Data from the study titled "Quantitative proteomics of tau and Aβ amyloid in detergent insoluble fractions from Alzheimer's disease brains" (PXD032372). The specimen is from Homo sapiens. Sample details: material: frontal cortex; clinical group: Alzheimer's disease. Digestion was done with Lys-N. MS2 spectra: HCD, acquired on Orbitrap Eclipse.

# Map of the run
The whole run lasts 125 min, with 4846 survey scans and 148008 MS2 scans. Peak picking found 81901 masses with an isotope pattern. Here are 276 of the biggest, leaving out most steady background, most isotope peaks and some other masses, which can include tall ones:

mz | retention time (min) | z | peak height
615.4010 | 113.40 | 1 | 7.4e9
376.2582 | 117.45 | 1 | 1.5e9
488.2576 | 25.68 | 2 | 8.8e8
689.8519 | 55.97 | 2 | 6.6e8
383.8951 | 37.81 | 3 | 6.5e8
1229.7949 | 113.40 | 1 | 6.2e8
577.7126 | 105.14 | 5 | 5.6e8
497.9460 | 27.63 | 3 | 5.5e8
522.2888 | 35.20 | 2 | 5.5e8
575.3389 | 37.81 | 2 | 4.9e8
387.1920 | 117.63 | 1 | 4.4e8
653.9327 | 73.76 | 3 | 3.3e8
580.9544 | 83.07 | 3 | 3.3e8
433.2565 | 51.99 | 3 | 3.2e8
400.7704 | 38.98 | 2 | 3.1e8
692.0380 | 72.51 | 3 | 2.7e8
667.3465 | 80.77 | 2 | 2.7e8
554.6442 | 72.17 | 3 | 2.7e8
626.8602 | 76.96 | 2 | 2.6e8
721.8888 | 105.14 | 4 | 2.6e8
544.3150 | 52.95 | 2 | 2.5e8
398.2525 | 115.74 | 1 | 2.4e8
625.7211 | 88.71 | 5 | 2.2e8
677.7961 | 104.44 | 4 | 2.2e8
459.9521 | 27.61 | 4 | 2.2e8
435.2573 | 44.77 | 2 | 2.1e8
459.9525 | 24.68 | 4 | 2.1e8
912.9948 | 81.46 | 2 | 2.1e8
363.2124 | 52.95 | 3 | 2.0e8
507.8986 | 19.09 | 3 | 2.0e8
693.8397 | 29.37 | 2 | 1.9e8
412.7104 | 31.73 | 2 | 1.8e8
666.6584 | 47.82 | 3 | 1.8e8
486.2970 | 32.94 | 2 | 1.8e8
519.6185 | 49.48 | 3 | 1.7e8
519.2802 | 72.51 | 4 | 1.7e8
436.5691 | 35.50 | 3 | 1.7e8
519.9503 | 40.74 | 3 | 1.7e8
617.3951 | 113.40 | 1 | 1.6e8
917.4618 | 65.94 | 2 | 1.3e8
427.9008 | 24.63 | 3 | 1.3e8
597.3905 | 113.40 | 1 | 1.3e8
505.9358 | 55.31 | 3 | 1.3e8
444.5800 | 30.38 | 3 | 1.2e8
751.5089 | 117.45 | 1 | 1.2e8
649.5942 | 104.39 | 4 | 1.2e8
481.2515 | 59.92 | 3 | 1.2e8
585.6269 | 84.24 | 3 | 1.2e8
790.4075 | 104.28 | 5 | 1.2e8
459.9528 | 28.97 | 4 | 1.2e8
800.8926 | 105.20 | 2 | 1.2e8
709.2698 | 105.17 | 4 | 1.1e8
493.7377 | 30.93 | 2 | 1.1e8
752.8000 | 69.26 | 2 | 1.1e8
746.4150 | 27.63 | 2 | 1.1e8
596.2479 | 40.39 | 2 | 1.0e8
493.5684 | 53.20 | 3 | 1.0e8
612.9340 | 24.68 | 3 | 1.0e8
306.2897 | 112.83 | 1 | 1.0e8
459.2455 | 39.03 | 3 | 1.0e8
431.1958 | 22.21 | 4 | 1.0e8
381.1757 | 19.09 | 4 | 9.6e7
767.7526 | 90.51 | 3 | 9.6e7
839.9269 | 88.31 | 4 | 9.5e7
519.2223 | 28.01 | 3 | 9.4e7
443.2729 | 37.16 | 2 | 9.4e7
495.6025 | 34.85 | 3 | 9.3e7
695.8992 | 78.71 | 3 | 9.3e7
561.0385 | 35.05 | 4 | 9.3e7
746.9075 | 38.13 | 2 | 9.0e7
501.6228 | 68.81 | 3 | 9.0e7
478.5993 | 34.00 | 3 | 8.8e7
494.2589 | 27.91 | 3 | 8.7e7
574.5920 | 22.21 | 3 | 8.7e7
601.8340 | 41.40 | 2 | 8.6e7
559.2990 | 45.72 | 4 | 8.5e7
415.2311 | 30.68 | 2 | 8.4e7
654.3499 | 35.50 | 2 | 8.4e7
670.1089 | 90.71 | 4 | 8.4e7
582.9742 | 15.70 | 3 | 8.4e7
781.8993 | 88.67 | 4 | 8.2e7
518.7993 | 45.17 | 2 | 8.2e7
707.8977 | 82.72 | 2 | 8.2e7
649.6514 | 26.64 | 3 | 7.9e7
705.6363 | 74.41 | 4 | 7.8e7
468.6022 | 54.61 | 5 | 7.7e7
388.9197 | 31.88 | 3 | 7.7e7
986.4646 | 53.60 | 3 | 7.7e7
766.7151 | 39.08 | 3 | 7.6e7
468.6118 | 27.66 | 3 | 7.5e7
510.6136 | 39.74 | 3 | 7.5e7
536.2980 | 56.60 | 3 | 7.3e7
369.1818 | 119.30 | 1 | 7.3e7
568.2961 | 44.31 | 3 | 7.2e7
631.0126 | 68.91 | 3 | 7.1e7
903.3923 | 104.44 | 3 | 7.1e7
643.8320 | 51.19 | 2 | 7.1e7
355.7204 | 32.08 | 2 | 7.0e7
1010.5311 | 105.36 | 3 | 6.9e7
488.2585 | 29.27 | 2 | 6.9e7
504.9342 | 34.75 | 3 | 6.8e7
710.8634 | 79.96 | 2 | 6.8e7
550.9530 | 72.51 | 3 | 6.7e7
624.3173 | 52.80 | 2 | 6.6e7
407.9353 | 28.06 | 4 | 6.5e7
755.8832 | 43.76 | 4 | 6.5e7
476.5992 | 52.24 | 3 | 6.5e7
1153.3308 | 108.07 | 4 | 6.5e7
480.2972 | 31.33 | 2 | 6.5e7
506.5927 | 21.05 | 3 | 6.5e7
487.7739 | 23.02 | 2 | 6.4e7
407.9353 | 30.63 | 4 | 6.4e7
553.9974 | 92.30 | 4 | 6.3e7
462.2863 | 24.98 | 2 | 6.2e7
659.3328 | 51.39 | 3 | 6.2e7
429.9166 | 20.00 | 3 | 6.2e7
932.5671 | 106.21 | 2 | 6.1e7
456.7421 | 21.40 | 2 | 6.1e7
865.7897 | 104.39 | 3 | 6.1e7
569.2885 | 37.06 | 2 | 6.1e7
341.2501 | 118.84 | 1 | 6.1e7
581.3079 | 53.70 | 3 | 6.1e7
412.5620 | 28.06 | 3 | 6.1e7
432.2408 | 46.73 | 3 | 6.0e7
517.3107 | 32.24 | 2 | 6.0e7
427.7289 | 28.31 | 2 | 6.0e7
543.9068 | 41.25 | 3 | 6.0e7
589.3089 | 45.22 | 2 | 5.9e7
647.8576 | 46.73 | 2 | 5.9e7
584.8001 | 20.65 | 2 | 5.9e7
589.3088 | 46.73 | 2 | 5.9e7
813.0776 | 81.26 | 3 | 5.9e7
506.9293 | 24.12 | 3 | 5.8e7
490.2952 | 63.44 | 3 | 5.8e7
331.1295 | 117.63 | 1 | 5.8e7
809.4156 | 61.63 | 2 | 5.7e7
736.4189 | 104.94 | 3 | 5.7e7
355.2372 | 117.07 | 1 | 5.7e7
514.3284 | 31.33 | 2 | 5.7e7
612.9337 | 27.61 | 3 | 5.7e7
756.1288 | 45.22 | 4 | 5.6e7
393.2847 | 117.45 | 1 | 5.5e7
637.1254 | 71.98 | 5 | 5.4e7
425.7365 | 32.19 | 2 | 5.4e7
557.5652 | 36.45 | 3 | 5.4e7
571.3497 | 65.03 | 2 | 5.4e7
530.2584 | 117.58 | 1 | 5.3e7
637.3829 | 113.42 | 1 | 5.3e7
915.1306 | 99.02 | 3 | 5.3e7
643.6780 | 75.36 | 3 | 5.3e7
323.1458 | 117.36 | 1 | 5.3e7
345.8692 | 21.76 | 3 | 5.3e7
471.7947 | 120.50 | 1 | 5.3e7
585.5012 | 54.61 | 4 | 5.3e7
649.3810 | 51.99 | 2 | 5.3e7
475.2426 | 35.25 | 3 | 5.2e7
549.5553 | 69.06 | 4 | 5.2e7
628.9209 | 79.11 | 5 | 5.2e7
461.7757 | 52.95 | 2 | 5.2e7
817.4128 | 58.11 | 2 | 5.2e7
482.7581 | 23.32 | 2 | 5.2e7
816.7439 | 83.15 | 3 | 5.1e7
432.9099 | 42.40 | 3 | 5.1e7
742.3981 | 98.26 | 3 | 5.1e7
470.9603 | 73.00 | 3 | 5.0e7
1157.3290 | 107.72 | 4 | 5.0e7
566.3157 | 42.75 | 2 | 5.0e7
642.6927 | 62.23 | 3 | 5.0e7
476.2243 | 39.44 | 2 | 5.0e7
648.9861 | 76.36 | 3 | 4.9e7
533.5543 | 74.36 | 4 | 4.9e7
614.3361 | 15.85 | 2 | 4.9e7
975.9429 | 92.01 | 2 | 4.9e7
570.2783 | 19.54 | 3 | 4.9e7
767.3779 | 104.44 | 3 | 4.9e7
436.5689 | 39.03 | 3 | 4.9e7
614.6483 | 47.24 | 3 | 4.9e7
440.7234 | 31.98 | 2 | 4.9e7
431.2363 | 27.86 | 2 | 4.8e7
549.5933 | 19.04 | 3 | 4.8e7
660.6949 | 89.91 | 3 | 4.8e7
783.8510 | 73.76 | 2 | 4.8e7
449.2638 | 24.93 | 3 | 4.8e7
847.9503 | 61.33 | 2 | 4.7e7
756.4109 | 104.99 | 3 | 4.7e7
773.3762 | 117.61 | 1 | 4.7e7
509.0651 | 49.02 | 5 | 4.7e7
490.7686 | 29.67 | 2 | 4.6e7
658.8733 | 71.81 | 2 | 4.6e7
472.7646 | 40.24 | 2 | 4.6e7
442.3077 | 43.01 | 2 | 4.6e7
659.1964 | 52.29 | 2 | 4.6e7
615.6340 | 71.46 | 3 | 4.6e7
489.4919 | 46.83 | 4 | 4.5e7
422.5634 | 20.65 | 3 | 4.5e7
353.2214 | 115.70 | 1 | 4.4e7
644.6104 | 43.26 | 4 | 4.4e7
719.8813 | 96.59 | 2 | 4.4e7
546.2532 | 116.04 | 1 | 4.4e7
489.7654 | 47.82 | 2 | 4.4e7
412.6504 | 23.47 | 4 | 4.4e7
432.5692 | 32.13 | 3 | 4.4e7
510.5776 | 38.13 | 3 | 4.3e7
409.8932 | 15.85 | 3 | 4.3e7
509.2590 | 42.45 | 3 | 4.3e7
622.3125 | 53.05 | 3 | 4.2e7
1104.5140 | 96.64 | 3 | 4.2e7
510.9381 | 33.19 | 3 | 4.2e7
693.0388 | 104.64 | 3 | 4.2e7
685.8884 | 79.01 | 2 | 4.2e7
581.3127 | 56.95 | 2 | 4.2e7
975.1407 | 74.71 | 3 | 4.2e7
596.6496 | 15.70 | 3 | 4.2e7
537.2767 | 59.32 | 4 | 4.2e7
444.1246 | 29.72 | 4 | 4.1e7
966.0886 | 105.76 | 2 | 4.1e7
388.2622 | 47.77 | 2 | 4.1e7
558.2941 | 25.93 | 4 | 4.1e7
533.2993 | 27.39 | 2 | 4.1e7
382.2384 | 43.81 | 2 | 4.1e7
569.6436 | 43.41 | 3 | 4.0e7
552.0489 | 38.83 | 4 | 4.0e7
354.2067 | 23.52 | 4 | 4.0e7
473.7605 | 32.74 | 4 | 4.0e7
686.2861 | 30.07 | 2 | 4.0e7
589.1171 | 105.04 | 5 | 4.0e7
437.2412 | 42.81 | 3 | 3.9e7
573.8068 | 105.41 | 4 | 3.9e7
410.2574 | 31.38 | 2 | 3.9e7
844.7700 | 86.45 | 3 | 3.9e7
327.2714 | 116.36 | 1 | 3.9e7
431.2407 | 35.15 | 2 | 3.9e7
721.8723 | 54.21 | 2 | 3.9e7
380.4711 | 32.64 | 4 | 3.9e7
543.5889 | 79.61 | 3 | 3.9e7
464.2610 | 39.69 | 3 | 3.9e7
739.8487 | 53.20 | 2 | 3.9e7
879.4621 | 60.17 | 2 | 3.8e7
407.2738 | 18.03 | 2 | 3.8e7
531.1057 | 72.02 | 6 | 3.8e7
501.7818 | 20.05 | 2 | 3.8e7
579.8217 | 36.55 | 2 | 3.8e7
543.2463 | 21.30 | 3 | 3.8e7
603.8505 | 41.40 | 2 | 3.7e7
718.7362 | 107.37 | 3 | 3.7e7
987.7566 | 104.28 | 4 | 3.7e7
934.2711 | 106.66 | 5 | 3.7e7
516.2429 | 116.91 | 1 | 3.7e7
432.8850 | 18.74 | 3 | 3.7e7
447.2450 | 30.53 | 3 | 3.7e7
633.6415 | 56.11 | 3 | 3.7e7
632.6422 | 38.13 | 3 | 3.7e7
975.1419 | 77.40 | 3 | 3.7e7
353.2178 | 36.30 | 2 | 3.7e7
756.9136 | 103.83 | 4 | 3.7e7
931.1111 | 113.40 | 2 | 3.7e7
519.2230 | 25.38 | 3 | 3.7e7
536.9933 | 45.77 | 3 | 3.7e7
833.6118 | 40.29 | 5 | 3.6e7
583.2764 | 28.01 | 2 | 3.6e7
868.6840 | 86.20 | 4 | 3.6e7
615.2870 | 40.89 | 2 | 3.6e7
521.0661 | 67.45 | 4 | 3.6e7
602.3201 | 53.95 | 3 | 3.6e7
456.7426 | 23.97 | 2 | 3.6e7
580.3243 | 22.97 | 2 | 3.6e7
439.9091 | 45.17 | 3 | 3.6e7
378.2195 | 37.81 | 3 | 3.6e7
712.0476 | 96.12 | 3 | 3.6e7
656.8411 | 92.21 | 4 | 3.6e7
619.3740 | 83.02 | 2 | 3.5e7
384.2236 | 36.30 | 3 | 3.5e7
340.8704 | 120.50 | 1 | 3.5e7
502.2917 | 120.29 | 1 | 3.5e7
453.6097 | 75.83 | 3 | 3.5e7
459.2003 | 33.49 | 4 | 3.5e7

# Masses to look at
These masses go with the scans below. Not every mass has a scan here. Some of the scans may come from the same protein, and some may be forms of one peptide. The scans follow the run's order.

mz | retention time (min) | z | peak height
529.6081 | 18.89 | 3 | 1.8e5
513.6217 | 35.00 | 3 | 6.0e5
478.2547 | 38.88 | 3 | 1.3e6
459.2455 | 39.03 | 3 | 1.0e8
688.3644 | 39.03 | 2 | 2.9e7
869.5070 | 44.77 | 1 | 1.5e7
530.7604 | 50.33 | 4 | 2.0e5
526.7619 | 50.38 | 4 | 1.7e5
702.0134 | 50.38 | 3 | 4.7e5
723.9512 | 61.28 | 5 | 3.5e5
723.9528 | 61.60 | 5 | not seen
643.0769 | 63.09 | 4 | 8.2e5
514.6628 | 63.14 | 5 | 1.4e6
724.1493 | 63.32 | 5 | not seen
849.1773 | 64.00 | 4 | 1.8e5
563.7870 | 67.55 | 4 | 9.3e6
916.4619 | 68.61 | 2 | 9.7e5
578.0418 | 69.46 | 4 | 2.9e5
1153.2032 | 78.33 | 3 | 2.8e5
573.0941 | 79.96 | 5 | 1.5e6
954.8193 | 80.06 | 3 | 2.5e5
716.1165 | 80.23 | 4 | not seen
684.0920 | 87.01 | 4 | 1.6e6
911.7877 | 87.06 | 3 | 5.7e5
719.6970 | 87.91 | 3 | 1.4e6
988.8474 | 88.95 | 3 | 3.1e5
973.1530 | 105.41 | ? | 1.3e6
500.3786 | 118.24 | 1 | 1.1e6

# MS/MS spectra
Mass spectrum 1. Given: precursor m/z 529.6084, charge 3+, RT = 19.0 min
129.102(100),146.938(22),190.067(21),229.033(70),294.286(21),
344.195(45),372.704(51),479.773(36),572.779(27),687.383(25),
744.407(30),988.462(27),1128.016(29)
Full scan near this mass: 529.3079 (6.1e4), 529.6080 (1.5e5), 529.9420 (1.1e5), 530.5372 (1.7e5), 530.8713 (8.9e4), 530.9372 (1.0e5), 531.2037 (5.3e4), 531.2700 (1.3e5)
Peak identities: y(7) 2+ (372.704), y(6) 2+ (344.195), y(7) (744.407), y(11) 2+ (572.779), y(9) (988.462), y(6) (687.383)
Interpretation: KVSQGVEDGPDTKRA - 0.90

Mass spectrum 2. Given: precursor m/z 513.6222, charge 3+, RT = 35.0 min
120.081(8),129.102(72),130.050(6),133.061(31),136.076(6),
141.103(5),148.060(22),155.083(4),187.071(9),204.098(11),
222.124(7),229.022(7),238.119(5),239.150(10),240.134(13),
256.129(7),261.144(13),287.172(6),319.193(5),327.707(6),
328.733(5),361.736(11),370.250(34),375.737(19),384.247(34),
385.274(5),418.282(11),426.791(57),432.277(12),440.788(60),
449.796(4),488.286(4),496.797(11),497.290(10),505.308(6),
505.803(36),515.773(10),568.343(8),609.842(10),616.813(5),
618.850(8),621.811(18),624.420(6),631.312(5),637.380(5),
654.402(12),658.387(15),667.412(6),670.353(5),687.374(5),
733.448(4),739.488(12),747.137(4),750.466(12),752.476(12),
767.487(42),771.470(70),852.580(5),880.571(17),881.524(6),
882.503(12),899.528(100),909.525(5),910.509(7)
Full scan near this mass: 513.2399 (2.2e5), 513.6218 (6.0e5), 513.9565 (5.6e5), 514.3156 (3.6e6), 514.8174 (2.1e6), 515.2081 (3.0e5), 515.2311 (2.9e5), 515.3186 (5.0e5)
Peak identities: y(1) (133.061), y(2) (204.098), b(13)-H2O 2+ (609.842), y(2)-NH3 (187.071), b(13) 2+ (618.850), b(6) (568.343), b(3) (287.172), b(7) (667.412)
Interpretation: KASPALVAKDPGTVAN - 0.90
Probable second peptide in the scan: KQLRQLLE/2 at m/z 514.32, with y(1) (148.060), y(2) (261.144), b(5) (654.402), y(5) (658.387), b(6) (767.487), y(6) (771.470), b(7) (880.571), y(7) (899.528)

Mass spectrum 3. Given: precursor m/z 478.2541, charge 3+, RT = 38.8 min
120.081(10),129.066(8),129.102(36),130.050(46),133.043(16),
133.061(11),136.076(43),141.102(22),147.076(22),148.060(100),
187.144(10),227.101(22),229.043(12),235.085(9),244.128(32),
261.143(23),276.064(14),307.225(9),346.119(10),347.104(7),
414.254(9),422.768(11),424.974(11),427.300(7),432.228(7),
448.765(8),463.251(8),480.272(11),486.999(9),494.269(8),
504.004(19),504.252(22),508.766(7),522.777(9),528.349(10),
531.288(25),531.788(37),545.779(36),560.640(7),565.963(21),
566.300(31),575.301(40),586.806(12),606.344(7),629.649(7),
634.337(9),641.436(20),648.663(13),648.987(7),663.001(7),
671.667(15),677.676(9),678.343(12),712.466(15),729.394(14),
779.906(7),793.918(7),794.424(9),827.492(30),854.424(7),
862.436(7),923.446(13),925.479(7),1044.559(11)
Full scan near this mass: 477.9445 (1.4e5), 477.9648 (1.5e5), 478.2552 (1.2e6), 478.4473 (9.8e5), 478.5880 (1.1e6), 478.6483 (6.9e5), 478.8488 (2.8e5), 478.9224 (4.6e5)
Peak identities: y(1) (148.060), y(1)-H2O (130.050), b(7) (827.492), y(2) (261.143), b(5) (641.436), C(cam) immonium (133.043), b(6) (712.466), b(10) 2+ (586.806), b(9) (1044.559), b(4) (528.349), internal C(cam)GQ (346.119), b(7) 2+ (414.254), b(11)-H2O 2+ (634.337), b(9) 2+ (522.777), b(8) 2+ (494.269), internal ADC(cam) (347.104), b(3) (427.300)
Interpretation: KK(cam)ITIADC(cam)GQLE - 0.70

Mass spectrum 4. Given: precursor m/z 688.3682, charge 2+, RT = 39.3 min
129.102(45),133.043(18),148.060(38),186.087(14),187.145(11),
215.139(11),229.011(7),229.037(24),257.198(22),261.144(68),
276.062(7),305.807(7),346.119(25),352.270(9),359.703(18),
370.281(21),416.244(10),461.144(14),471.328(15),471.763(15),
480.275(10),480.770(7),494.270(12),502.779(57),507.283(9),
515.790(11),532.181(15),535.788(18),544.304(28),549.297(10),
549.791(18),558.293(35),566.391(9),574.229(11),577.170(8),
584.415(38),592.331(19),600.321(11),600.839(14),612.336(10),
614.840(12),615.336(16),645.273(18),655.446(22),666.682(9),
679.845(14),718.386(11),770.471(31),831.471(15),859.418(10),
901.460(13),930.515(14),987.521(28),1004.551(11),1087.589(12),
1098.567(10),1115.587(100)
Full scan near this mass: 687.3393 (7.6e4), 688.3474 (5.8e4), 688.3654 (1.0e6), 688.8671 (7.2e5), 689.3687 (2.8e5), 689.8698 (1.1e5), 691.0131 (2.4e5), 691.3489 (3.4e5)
Peak identities: b(10) (1115.587), y(2) (261.144), y(1) (148.060), b(5) (584.415), b(10) 2+ (558.293), b(7) (770.471), b(9) (987.521), internal C(cam)GQ (346.119), b(6) (655.446), b(2) (257.198), b(3) (370.281), C(cam) immonium (133.043), b(10)-NH3 2+ (549.791), b(4) (471.328), internal DC(cam)GQ (461.144), b(8) (930.515), prec-NH3 2+ (679.845), internal GQ (186.087), b(9) 2+ (494.270), a(10) (1087.589), b(11) 2+ (614.840), internal IT-CO (187.145), internal IT (215.139), b(10)-H2O 2+ (549.297), b(10)-NH3 (1098.567), b(5)-H2O (566.391), b(3)-H2O (352.270), internal DC(cam) (276.062)
Interpretation: KKITIADC(cam)GQLE - 0.99

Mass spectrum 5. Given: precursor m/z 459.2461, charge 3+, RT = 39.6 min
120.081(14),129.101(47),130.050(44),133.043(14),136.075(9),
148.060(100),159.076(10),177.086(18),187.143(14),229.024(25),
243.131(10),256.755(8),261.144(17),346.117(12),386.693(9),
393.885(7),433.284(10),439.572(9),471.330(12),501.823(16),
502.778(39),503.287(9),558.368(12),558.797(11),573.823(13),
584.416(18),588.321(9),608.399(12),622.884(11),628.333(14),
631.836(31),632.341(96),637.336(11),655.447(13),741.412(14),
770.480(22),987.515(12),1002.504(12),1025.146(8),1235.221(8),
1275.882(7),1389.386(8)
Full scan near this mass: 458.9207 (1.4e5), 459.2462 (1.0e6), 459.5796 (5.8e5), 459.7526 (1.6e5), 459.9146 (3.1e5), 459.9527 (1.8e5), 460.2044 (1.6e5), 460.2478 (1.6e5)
The same neutral mass as scan 4, at another charge and at about the same time. Shared peaks include scan 4's b(4), b(5), b(6), b(7), b(9), y(1) and y(2).
Peak identities: y(1) (148.060), b(2) 2+ (129.101), y(1)-H2O (130.050), b(7) (770.480), b(5) (584.416), y(2) (261.144), C(cam) immonium (133.043), b(6) (655.447), internal C(cam)GQ (346.117), b(4) (471.330), b(9) (987.515), y(2)-H2O (243.131)
Interpretation: KKITIADC(cam)GQLE - 0.99

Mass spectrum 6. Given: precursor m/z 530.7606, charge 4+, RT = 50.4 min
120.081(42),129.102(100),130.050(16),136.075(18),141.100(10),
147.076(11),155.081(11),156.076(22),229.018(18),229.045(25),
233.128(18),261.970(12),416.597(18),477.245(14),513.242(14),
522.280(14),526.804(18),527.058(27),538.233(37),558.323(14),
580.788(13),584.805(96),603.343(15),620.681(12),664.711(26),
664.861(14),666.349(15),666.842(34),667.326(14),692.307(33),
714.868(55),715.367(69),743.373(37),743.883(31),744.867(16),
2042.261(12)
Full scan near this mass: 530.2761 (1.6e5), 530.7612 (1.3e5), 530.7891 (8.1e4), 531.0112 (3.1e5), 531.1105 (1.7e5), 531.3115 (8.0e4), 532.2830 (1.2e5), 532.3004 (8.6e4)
Peak identities: y(11) 2+ (584.805), y(13) 2+ iso1 (715.367), y(13) 2+ (714.868), F immonium (120.081), y(14) 2+ (743.373), b(4) (538.233), b(6) (692.307), Y immonium (136.075), y(12) 2+ (666.349)
Interpretation: KDM(ox)FPGPYPRTPEERAAAA - 0.90

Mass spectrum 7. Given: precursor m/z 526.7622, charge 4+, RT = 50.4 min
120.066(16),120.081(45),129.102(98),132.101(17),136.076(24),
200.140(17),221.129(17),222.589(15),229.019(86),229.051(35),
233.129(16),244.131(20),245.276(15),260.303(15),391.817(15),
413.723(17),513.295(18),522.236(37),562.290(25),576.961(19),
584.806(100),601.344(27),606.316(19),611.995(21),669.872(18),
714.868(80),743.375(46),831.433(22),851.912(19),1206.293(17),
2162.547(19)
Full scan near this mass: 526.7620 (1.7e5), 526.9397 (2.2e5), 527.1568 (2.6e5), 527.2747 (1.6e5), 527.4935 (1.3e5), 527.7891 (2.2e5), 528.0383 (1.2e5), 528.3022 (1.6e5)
Against scan 6, this peptide measures about 15.99 Da lighter. The peaks in common include that scan's y(11) 2+, y(13) 2+ and y(14) 2+. Shifted by that mass: scan 6's b(4) to 522.236.
Peak identities: y(11) 2+ (584.806), y(13) 2+ (714.868), y(14) 2+ (743.375), F immonium (120.081), b(4) (522.236), Y immonium (136.076), b(2) (244.131)
Interpretation: KDMFPGPYPRTPEERAAAA - 0.90

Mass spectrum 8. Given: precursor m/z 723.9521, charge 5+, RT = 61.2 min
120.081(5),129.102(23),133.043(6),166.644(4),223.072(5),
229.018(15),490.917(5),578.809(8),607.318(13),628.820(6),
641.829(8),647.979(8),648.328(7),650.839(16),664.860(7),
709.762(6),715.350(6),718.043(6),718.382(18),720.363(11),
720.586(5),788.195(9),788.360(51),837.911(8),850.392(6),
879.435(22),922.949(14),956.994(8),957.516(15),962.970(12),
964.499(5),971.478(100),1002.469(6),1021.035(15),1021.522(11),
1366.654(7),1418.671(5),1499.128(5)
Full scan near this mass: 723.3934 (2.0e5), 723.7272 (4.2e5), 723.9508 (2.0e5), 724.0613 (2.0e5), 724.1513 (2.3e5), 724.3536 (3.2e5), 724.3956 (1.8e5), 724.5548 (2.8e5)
Peak identities: y(16) 2+ (971.478), b(15) 2+ (788.360), y(14) 2+ (879.435), b(13) 2+ (650.839), y(17) 2+ (1021.035), y(15) 2+ (922.949), b(12) 2+ (607.318), y(16)-NH3 2+ (962.970), prec-H2O 5+ (720.363), b(16) 2+ (837.911), y(16) 3+ (647.979), b(13)-H2O 2+ (641.829), b(11) 2+ (578.809), C(cam) immonium (133.043), F immonium (120.081)
Interpretation: KQQERVASASAGSC(cam)DVPSPFNHRPGRPYC(cam)PFI - 0.60

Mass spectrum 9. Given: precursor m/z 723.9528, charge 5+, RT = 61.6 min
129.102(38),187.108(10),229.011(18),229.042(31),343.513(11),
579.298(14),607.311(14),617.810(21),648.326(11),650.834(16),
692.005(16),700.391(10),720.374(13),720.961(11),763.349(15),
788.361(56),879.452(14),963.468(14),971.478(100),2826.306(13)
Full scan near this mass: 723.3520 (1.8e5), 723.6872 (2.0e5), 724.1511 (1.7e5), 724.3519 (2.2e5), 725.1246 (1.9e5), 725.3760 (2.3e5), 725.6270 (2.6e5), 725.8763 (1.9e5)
Peak identities: y(16) 2+ (971.478), b(15) 2+ (788.361), b(13) 2+ (650.834), b(12) 2+ (607.311)
Interpretation: KQQERVASASAGSC(cam)DVPSPFNHRPGRPYC(cam)PFI - 0.60

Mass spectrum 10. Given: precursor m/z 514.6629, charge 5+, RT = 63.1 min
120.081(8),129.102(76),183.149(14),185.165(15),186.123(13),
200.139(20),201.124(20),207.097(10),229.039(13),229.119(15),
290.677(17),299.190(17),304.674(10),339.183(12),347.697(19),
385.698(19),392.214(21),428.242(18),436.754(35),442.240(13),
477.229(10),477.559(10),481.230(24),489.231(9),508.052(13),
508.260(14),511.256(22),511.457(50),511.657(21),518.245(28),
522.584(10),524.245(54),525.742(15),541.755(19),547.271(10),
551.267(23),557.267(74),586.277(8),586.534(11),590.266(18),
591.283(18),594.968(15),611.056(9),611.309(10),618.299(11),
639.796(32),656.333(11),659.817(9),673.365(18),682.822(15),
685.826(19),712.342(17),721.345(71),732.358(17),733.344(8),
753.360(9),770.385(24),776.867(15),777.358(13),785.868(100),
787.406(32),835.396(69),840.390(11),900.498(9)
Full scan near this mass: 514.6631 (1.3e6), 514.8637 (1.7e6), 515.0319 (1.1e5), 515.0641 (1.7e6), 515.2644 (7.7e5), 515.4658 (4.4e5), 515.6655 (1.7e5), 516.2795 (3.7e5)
Peak identities: y(14) 2+ (785.868), y(15) 3+ (557.267), y(13) 2+ (721.345), y(15) 2+ (835.396), y(14) 3+ (524.245), prec-NH3 5+ iso1 (511.457), b(7) (787.406), y(13) 3+ (481.230), b(7)-NH3 (770.385), prec-NH3 5+ (511.256), y(4) (392.214), prec-NH3 5+ iso2 (511.657), internal VE-CO (201.124), b(7)-NH3 2+ (385.698), y(12) 2+ (685.826), b(6) (673.365), y(7)-H2O (732.358), y(13)-H2O 2+ (712.342), y(14)-H2O 2+ (776.867), internal VE (229.119), y(16) 3+ (594.968), internal GK (186.123), y(14)-NH3 2+ (777.358), b(8)-NH3 2+ (442.240), b(6)-NH3 (656.333), y(10)-NH3 2+ (547.271), y(11)-H2O 2+ (611.309), y(2) (207.097), y(5)-H2O (489.231), b(8) (900.498), y(7)-NH3 (733.344), F immonium (120.081)
Interpretation: KVKEGMNIVEAMERFGSRN(deam)GKTS - 0.85

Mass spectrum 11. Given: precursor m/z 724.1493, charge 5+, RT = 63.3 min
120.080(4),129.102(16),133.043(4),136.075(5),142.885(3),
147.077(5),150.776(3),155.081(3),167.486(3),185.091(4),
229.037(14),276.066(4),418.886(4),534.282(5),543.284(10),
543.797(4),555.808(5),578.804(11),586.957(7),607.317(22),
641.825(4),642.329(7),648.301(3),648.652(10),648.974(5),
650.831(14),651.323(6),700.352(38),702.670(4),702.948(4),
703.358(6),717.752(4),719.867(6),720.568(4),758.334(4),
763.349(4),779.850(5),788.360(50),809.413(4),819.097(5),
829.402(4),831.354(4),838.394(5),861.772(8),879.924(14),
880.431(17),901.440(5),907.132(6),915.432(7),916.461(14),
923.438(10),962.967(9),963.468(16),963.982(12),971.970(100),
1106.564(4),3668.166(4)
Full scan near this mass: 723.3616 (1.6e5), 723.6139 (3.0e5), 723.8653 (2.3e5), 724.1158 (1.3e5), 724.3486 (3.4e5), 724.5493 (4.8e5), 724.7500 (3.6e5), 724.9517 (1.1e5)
Peak identities: y(16) 2+ (971.970), b(15) 2+ (788.360), y(11) 2+ (700.352), b(12) 2+ (607.317), y(14) 2+ iso1 (880.431), y(16)-NH3 2+ (963.468), b(13) 2+ (650.831), y(14) 2+ (879.924), b(11) 2+ (578.804), b(10) 2+ (543.284), y(15) 2+ (923.438), y(16)-H2O 2+ (962.967), y(14) 3+ (586.957), b(13)-H2O 2+ iso1 (642.329), b(15)-NH3 2+ (779.850), b(10)-H2O 2+ (534.282), Y immonium (136.075), b(13)-H2O 2+ (641.825), b(2)-H2O 2+ (120.080), internal C(cam)D (276.066), internal PS (185.091), C(cam) immonium (133.043), internal PG (155.081)
Interpretation: KQQERVASASAGSC(cam)DVPSPFN(deam)HRPGRPYC(cam)PFI - 0.90

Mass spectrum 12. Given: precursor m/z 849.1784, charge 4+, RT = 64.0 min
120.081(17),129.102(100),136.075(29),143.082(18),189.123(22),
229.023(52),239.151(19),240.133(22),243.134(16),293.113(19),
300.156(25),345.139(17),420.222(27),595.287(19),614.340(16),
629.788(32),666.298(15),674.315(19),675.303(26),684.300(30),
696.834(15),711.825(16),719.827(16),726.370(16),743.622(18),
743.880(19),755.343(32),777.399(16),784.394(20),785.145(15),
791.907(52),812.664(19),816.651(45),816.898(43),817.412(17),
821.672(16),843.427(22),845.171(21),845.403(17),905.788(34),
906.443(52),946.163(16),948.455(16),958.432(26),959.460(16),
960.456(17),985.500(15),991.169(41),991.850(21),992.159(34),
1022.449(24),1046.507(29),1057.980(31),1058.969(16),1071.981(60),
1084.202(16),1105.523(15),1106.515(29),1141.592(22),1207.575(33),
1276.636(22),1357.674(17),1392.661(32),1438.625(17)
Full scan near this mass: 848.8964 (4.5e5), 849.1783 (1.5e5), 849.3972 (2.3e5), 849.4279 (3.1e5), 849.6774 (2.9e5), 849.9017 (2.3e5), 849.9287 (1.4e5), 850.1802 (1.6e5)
Peak identities: b(12) 2+ (791.907), b(15) 2+ (906.443), y(25) 3+ (992.159), y(26) 3+ (1046.507), Y immonium (136.075), b(3) (420.222), b(2)-NH3 (240.133), y(9) (1141.592), b(2)-H2O (239.151), y(23) 2+ (1357.674), b(2)-H2O 2+ (120.081), y(2)-H2O (243.134)
Interpretation: KQYPYNNLYLERGGDPSKEPERVVHYEI - 0.60

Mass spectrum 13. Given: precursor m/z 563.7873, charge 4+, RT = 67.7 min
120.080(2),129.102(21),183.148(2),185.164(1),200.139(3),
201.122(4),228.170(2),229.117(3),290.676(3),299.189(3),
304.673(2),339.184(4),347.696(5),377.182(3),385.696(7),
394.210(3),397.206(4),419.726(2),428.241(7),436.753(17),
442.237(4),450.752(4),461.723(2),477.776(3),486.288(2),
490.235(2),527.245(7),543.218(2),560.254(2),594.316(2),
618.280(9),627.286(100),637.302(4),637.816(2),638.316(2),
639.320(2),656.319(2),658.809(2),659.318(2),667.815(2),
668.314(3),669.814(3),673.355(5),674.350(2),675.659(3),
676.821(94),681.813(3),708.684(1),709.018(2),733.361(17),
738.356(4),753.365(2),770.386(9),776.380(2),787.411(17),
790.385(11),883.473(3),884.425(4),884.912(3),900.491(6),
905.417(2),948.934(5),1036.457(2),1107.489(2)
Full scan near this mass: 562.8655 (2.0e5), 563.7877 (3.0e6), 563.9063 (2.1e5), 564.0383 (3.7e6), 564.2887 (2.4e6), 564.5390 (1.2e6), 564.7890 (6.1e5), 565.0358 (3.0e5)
Relative to scan 10, this peptide measures about 317.16 Da lighter. Shared peaks include scan 10's b(7) and b(8). Moved by the same mass, divided by the ion's charge: scan 10's y(12) 2+ to 527.245 (y(9) 2+ here), y(14) 2+ to 627.286 (y(11) 2+ here), y(15) 2+ to 676.821 (y(12) 2+ here).
Peak identities: y(11) 2+ (627.286), y(12) 2+ (676.821), y(13) 2+ (733.361), b(7) (787.411), y(14) 2+ (790.385), b(7)-NH3 (770.386), y(11)-H2O 2+ (618.280), b(7)-NH3 2+ (385.696), y(9) 2+ (527.245), b(8) (900.491), y(17) 2+ (948.934), y(7) 2+ (397.206), b(8) 2+ (450.752), y(16) 2+ (884.425), y(6) (637.302), internal VE-CO (201.122), b(8)-NH3 2+ (442.237), b(7) 2+ (394.210), b(8)-NH3 (883.473), y(12)-NH3 2+ (668.314), y(18) 3+ (675.659), internal VE (229.117), b(2) (228.170), y(10)-NH3 (1107.489), F immonium (120.080), y(8) 2+ (461.723), y(19) 3+ iso1 (709.018), y(8)-NH3 (905.417), y(5) (490.235), y(12)-H2O 2+ (667.815), y(9)-NH3 (1036.457), y(7)-NH3 (776.380), y(19) 3+ (708.684)
Interpretation: KVKEGMNIVEAMERFGSRNG - 0.99

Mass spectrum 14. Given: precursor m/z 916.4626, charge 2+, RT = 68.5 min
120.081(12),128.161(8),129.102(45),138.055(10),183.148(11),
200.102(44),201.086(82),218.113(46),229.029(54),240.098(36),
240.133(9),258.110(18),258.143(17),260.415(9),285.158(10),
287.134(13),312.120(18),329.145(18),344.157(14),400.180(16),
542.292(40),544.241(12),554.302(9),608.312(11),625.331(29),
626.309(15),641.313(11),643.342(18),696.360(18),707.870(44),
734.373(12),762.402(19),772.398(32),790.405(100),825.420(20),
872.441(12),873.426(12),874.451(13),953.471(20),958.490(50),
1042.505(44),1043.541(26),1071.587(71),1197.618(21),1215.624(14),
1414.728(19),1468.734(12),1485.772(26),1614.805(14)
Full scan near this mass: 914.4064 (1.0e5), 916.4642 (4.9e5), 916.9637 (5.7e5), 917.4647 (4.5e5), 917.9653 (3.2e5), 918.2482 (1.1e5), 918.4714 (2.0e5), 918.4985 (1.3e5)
Peak identities: b(7) (790.405), y(2)-NH3 (201.086), b(10) (1071.587), b(9) (958.490), y(2) (218.113), y(2)-H2O (200.102), b(14) 2+ (707.870), y(11) (1042.505), b(5) (542.292), internal EQ-H2O (240.098), b(7)-H2O (772.398), b(6)-H2O (625.331), b(15) (1485.772), b(12)-H2O (1197.618), b(14) (1414.728), y(3)-H2O (329.145), internal EQ (258.110), b(6) (643.342), b(2) (258.143), y(4)-H2O (400.180), b(6)-NH3 (626.309), b(12) (1215.624), b(16) (1614.805), internal GSQA (344.157), internal SQA (287.134), b(15)-H2O 2+ (734.373), b(15)-NH3 (1468.734), F immonium (120.081), b(12) 2+ (608.312), b(2)-H2O (240.133)
Interpretation: KEQGVTFPAIGSQAAEQA - 0.99

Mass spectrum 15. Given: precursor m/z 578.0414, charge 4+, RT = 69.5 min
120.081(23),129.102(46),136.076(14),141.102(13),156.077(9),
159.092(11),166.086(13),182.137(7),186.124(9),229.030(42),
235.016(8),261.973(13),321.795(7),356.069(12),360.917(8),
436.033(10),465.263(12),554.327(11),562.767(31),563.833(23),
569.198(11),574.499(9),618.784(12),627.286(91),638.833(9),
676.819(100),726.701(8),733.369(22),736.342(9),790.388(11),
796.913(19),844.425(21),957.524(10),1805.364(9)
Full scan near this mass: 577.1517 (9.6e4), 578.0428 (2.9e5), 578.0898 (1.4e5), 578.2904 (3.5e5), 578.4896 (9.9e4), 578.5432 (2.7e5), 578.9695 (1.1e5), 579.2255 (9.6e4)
Compared with scan 13, this peptide measures about 57.02 Da heavier. Recurring here: that scan's y(11) 2+, y(12) 2+, y(13) 2+ and y(14) 2+. Shifted by that mass: that scan's b(7) to 844.425 (b(8) here), b(8) to 957.524 (b(9) here).
Peak identities: y(12) 2+ (676.819), y(11) 2+ (627.286), y(10) 2+ (562.767), F immonium (120.081), y(13) 2+ (733.369), b(8) (844.425), y(11)-NH3 2+ (618.784), y(14) 2+ (790.388), b(9) (957.524), b(2) (186.124)
Interpretation: GKVKEGMNIVEAMERFGSRNG - 0.80

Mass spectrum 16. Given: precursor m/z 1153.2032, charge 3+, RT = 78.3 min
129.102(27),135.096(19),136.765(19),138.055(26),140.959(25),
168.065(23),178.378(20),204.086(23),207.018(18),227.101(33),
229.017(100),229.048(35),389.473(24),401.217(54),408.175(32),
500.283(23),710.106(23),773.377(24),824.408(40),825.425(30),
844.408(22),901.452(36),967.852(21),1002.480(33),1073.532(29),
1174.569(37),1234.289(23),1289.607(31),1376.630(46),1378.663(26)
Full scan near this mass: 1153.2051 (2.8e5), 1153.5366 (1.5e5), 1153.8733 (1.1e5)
Peak identities: y(3) (401.217), y(14) (1376.630), b(7) (824.408), y(12) (1174.569), y(9) (901.452), y(10) (1002.480), y(13) (1289.607), y(11) (1073.532), b(13) (1378.663), y(7) (773.377), y(4) (500.283), y(8) (844.408)
Interpretation: KSGAWFFGSGPQQTSQDGTLSDTATGAGSEVPRE isolated at M+1 - 0.90

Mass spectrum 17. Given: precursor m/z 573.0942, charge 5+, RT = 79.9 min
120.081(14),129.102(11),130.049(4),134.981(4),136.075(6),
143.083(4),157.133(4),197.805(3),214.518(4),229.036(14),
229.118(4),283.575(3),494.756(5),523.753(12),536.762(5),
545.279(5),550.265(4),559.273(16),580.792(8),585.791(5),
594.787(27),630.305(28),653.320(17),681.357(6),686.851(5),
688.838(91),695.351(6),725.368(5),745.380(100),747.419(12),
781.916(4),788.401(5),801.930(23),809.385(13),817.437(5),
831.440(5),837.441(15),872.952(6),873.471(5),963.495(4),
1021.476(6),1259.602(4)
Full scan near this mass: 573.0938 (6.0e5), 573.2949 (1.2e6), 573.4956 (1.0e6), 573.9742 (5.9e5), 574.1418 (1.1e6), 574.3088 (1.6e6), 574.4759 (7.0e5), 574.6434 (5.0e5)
Peak identities: y(12) 2+ (745.380), y(11) 2+ (688.838), b(12) 2+ (630.305), b(11) 2+ (594.787), y(13) 2+ (801.930), y(10) 2+ (653.320), b(10) 2+ (559.273), y(14) 2+ (837.441), F immonium (120.081), y(6) (809.385), b(9) 2+ (523.753), b(2) 2+ (129.102), y(8) (1021.476), y(15) 2+ (872.952), y(5) (695.351), b(13) 2+ (686.851), b(7) (788.401), b(11)-H2O 2+ (585.791), internal EV (229.118), b(12) (1259.602), b(10)-H2O 2+ (550.265), internal AA (143.083)
Interpretation: KKSESEVEEAAAIIAQRPDNPREFF - 0.99

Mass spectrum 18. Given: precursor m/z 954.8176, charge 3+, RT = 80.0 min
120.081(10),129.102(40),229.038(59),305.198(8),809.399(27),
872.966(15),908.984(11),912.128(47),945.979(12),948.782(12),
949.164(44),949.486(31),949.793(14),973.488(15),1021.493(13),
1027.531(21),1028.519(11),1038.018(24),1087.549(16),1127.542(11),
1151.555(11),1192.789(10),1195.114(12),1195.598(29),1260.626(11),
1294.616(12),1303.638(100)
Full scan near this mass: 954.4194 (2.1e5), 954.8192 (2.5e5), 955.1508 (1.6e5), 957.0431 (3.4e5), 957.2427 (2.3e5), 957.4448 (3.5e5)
Compared with scan 17, the neutral mass is about 1.00 Da heavier. Shared peaks include that scan's b(2) 2+, y(6) and y(8).
Peak identities: y(23) 2+ (1303.638), b(2) 2+ (129.102), y(21) 2+ (1195.598), y(6) (809.399), y(18) 2+ (1038.018), b(19) 2+ (1027.531), y(19) 2+ (1087.549), y(17) 2+ (973.488), y(8) (1021.493), y(23)-H2O 2+ (1294.616), y(16) 2+ (908.984), F immonium (120.081)
Interpretation: KKSESEVEEAAAIIAQ(deam)RPDNPREFF - 0.60

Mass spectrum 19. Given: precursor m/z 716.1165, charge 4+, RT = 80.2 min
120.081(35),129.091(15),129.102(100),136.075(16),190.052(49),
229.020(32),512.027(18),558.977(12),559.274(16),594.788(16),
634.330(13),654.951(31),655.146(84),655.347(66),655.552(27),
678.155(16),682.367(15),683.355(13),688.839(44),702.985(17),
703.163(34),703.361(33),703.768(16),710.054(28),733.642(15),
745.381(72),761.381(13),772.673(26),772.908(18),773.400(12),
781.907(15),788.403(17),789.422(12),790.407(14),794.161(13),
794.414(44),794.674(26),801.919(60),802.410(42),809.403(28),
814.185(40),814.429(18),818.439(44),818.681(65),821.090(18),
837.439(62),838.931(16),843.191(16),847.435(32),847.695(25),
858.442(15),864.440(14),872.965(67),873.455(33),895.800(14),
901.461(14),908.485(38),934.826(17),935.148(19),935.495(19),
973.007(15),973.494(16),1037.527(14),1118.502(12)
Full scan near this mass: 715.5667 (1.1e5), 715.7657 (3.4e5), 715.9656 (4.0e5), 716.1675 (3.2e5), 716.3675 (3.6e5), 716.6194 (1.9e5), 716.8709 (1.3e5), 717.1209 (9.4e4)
Same neutral mass as scan 17, at another charge and at about the same time. Shared peaks include scan 17's b(10) 2+, b(11) 2+, y(6), y(11) 2+, y(12) 2+, y(13) 2+, y(14) 2+ and y(15) 2+.
Peak identities: b(2) 2+ (129.102), y(12) 2+ (745.381), y(15) 2+ (872.965), y(14) 2+ (837.439), y(13) 2+ (801.919), y(11) 2+ (688.839), y(16) 2+ (908.485), F immonium (120.081), y(6) (809.403), b(7) (788.403), b(11) 2+ (594.788), b(10) 2+ (559.274), y(17) 2+ (973.007), y(18) 2+ (1037.527), y(15)-NH3 2+ (864.440)
Interpretation: KKSESEVEEAAAIIAQRPDNPREFF - 0.90

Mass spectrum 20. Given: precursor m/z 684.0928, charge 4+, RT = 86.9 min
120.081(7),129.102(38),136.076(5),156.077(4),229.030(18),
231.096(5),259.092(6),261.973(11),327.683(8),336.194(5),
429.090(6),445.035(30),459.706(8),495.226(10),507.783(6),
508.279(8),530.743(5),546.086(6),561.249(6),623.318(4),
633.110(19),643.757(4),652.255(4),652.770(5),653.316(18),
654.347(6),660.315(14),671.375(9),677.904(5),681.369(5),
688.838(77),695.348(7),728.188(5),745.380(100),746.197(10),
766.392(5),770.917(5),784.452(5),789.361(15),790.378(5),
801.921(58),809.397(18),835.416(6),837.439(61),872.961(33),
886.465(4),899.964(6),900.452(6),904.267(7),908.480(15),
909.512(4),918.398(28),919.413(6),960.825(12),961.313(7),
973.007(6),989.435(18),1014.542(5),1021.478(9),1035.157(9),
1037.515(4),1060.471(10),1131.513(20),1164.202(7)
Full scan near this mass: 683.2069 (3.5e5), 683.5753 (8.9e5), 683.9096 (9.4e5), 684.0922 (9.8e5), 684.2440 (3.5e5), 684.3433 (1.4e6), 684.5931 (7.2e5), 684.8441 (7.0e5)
Against scan 17, the neutral mass is about 128.09 Da lighter. Recurring here: that scan's y(6), y(8), y(10) 2+, y(11) 2+, y(12) 2+, y(13) 2+, y(14) 2+ and y(15) 2+. Moved by the same mass, divided by the ion's charge: that scan's b(7) to 660.315 (b(6) here), b(9) 2+ to 459.706 (b(8) 2+ here), b(10) 2+ to 495.226 (b(9) 2+ here), b(11) 2+ to 530.743 (b(10) 2+ here), b(12) to 1131.513 (b(11) here).
Peak identities: y(12) 2+ (745.380), y(11) 2+ (688.838), y(14) 2+ (837.439), y(13) 2+ (801.921), y(15) 2+ (872.961), b(8) (918.398), b(11) (1131.513), y(10) 2+ (653.316), b(9) (989.435), y(6) (809.397), b(7) (789.361), y(16) 2+ (908.480), b(6) (660.315), b(10) (1060.471), b(9) 2+ (495.226), y(8) (1021.478), b(8) 2+ (459.706), y(5) (695.348), F immonium (120.081), b(5) (561.249), internal EE (259.092), y(16)-NH3 2+ (899.964), y(17) 2+ (973.007), b(10) 2+ (530.743), internal EE-CO (231.096), y(18) 2+ (1037.515)
Interpretation: KSESEVEEAAAIIAQRPDNPREFF - 0.99

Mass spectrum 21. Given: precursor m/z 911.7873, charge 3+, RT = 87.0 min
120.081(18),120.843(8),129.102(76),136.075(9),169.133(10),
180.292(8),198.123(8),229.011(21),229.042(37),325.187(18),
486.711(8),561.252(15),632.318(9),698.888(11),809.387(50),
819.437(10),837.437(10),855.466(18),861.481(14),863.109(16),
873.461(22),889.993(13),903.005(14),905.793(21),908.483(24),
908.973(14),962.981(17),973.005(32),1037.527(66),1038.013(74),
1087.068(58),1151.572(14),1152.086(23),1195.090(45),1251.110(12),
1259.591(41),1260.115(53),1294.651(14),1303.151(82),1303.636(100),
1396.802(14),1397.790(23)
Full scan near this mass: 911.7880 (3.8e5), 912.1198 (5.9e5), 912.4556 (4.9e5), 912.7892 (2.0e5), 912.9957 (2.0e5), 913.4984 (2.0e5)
Same neutral mass as scan 20, in a different charge state and at about the same time. Recurring here: scan 20's b(5), y(6), y(14) 2+, y(16) 2+, y(17) 2+ and y(18) 2+.
Peak identities: y(23) 2+ (1303.151), y(18) 2+ (1037.527), y(19) 2+ (1087.068), y(6) (809.387), y(21) 2+ (1195.090), y(22) 2+ (1259.591), y(17) 2+ (973.005), y(16) 2+ (908.483), prec-H2O 3+ (905.793), F immonium (120.081), b(18) 2+ (962.981), b(5) (561.252), y(20) 2+ (1151.572), y(22)-NH3 2+ (1251.110), y(14) 2+ (837.437), b(2)-H2O (198.123), b(9)-NH3 2+ (486.711)
Interpretation: KSESEVEEAAAIIAQRPDNPREFF - 0.90

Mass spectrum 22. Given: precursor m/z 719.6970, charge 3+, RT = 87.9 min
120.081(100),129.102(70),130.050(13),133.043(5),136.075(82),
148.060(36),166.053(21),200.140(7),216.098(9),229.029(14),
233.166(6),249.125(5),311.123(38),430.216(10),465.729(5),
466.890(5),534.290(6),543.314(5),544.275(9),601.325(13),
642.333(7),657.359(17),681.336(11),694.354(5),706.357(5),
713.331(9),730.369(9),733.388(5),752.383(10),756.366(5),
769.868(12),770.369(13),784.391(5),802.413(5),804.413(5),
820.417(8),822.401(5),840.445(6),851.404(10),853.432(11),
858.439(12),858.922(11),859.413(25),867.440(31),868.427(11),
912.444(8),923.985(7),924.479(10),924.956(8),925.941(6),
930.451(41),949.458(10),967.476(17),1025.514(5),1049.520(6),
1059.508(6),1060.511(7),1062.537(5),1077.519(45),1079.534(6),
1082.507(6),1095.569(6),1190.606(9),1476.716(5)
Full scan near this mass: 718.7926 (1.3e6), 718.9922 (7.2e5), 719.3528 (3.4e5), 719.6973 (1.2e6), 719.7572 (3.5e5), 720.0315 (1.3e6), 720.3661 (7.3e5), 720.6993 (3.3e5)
Peak identities: F immonium (120.081), Y immonium (136.075), b(10) (1077.519), b(9) (930.451), y(2) (311.123), y(1) (148.060), b(16) 2+ (867.440), b(8) (859.413), y(8) (967.476), y(13)-NH3 2+ (770.369), b(6) (601.325), y(1)-H2O (130.050), y(13)-H2O 2+ (769.868), b(16)-H2O 2+ (858.439), y(5) (681.336), b(16)-NH3 2+ (858.922), y(7) (853.432), y(6) (752.383), b(17) 2+ iso1 (924.479), y(8)-H2O (949.458), b(8) 2+ (430.216), b(11) (1190.606), b(7) (730.369), internal NT (216.098), b(9)-H2O (912.444), internal AK (200.140), b(10)-NH3 (1060.511), b(17) 2+ (923.985), b(10)-H2O (1059.508), internal KEIY (534.290), a(10) (1049.520), b(14) (1476.716), b(9) 2+ (465.729), b(13)-H2O 2+ (694.354), y(9)-H2O (1062.537)
Interpretation: KTASNVEEAFINTAKEIYE - 0.99

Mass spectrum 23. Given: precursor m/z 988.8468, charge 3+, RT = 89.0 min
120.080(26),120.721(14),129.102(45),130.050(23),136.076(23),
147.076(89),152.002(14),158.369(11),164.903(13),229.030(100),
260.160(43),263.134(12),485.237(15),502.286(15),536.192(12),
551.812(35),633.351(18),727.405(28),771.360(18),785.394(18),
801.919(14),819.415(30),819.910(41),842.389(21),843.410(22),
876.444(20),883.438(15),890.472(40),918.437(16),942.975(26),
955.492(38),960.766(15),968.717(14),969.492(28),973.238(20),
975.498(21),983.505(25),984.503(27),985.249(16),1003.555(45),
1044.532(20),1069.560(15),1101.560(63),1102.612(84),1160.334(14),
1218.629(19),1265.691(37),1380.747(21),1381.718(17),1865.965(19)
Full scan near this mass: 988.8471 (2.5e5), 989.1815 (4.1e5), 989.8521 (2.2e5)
Peak identities: y(1) (147.076), b(12) (1102.612), y(11) (1101.560), b(11) (1003.555), y(2) (260.160), b(16) 2+ iso1 (819.910), b(10) (890.472), b(13) (1265.691), b(12) 2+ (551.812), b(16) 2+ (819.415), b(9) (727.405), Y immonium (136.076), y(1)-NH3 (130.050), y(8)-NH3 (843.410), y(10) (1044.532), b(13) 2+ (633.351), y(27)-NH3 2+ (1381.718), b(11) 2+ (502.286)
Interpretation: KGSVAGGAVYLVYDQELLGPSDKSQAALQ - 0.90

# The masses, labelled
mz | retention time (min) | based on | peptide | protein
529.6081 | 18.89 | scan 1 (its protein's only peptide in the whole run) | KVSQGVEDGPDTKRA | SAE1 (rests on one peptide)
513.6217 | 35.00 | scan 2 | KASPALVAKDPGTVAN | STAM
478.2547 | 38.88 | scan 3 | KK(cam)ITIADC(cam)GQLE (uncertain) | PPIA, if the peptide is right
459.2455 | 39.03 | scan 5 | KKITIADC(cam)GQLE | PPIA
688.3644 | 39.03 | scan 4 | KKITIADC(cam)GQLE | PPIA
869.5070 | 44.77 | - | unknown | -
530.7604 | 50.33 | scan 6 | KDM(ox)FPGPYPRTPEERAAAA | NDUFB8
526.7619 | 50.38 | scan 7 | KDMFPGPYPRTPEERAAAA | NDUFB8
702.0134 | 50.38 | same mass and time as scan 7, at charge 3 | KDMFPGPYPRTPEERAAAA | NDUFB8
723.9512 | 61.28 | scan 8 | KQQERVASASAGSC(cam)DVPSPFNHRPGRPYC(cam)PFI (uncertain) | a variant or close relative of DBN1, if the peptide is right
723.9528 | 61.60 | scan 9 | KQQERVASASAGSC(cam)DVPSPFNHRPGRPYC(cam)PFI (uncertain) | a variant or close relative of DBN1, if the peptide is right
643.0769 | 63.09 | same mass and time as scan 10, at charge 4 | KVKEGMNIVEAMERFGSRN(deam)GKTS | PPIA
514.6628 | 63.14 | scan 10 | KVKEGMNIVEAMERFGSRN(deam)GKTS | PPIA
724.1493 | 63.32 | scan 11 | KQQERVASASAGSC(cam)DVPSPFN(deam)HRPGRPYC(cam)PFI | a variant or close relative of DBN1
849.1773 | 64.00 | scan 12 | KQYPYNNLYLERGGDPSKEPERVVHYEI (uncertain) | NDUFB8, if the peptide is right
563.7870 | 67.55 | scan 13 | KVKEGMNIVEAMERFGSRNG | PPIA
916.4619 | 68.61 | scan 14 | KEQGVTFPAIGSQAAEQA | STAM
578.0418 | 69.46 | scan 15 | GKVKEGMNIVEAMERFGSRNG (uncertain) | -
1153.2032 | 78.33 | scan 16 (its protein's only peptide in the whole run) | KSGAWFFGSGPQQTSQDGTLSDTATGAGSEVPRE isolated at M+1 | RIMS1 (rests on one peptide)
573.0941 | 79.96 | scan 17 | KKSESEVEEAAAIIAQRPDNPREFF | DBN1
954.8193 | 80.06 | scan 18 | KKSESEVEEAAAIIAQ(deam)RPDNPREFF (uncertain) | DBN1, if the peptide is right
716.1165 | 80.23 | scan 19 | KKSESEVEEAAAIIAQRPDNPREFF | DBN1
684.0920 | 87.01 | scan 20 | KSESEVEEAAAIIAQRPDNPREFF | DBN1
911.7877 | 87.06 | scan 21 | KSESEVEEAAAIIAQRPDNPREFF | DBN1
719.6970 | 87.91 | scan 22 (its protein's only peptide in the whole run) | KTASNVEEAFINTAKEIYE | RAB2A (rests on one peptide)
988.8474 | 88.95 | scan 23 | KGSVAGGAVYLVYDQELLGPSDKSQAALQ | MICOS13
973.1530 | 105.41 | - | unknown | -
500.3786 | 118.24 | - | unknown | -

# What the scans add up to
- Scans 2 and 14: 2 peptides of Signal transducing adapter molecule 1 (STAM, Q92783). These scans cover residues 136-169 of its 540 residues.
- Scans 4, 5, 10 and 13: 3 peptides of Peptidyl-prolyl cis-trans isomerase A (PPIA, P62937). These scans cover residues 131-165 of its 165 residues. Scan 3 may belong here too.
- Scans 11, 17, 19, 20 and 21: 3 peptides of Drebrin (DBN1, Q16643) or of its close relatives. Scans 8, 9 and 18 may belong here too.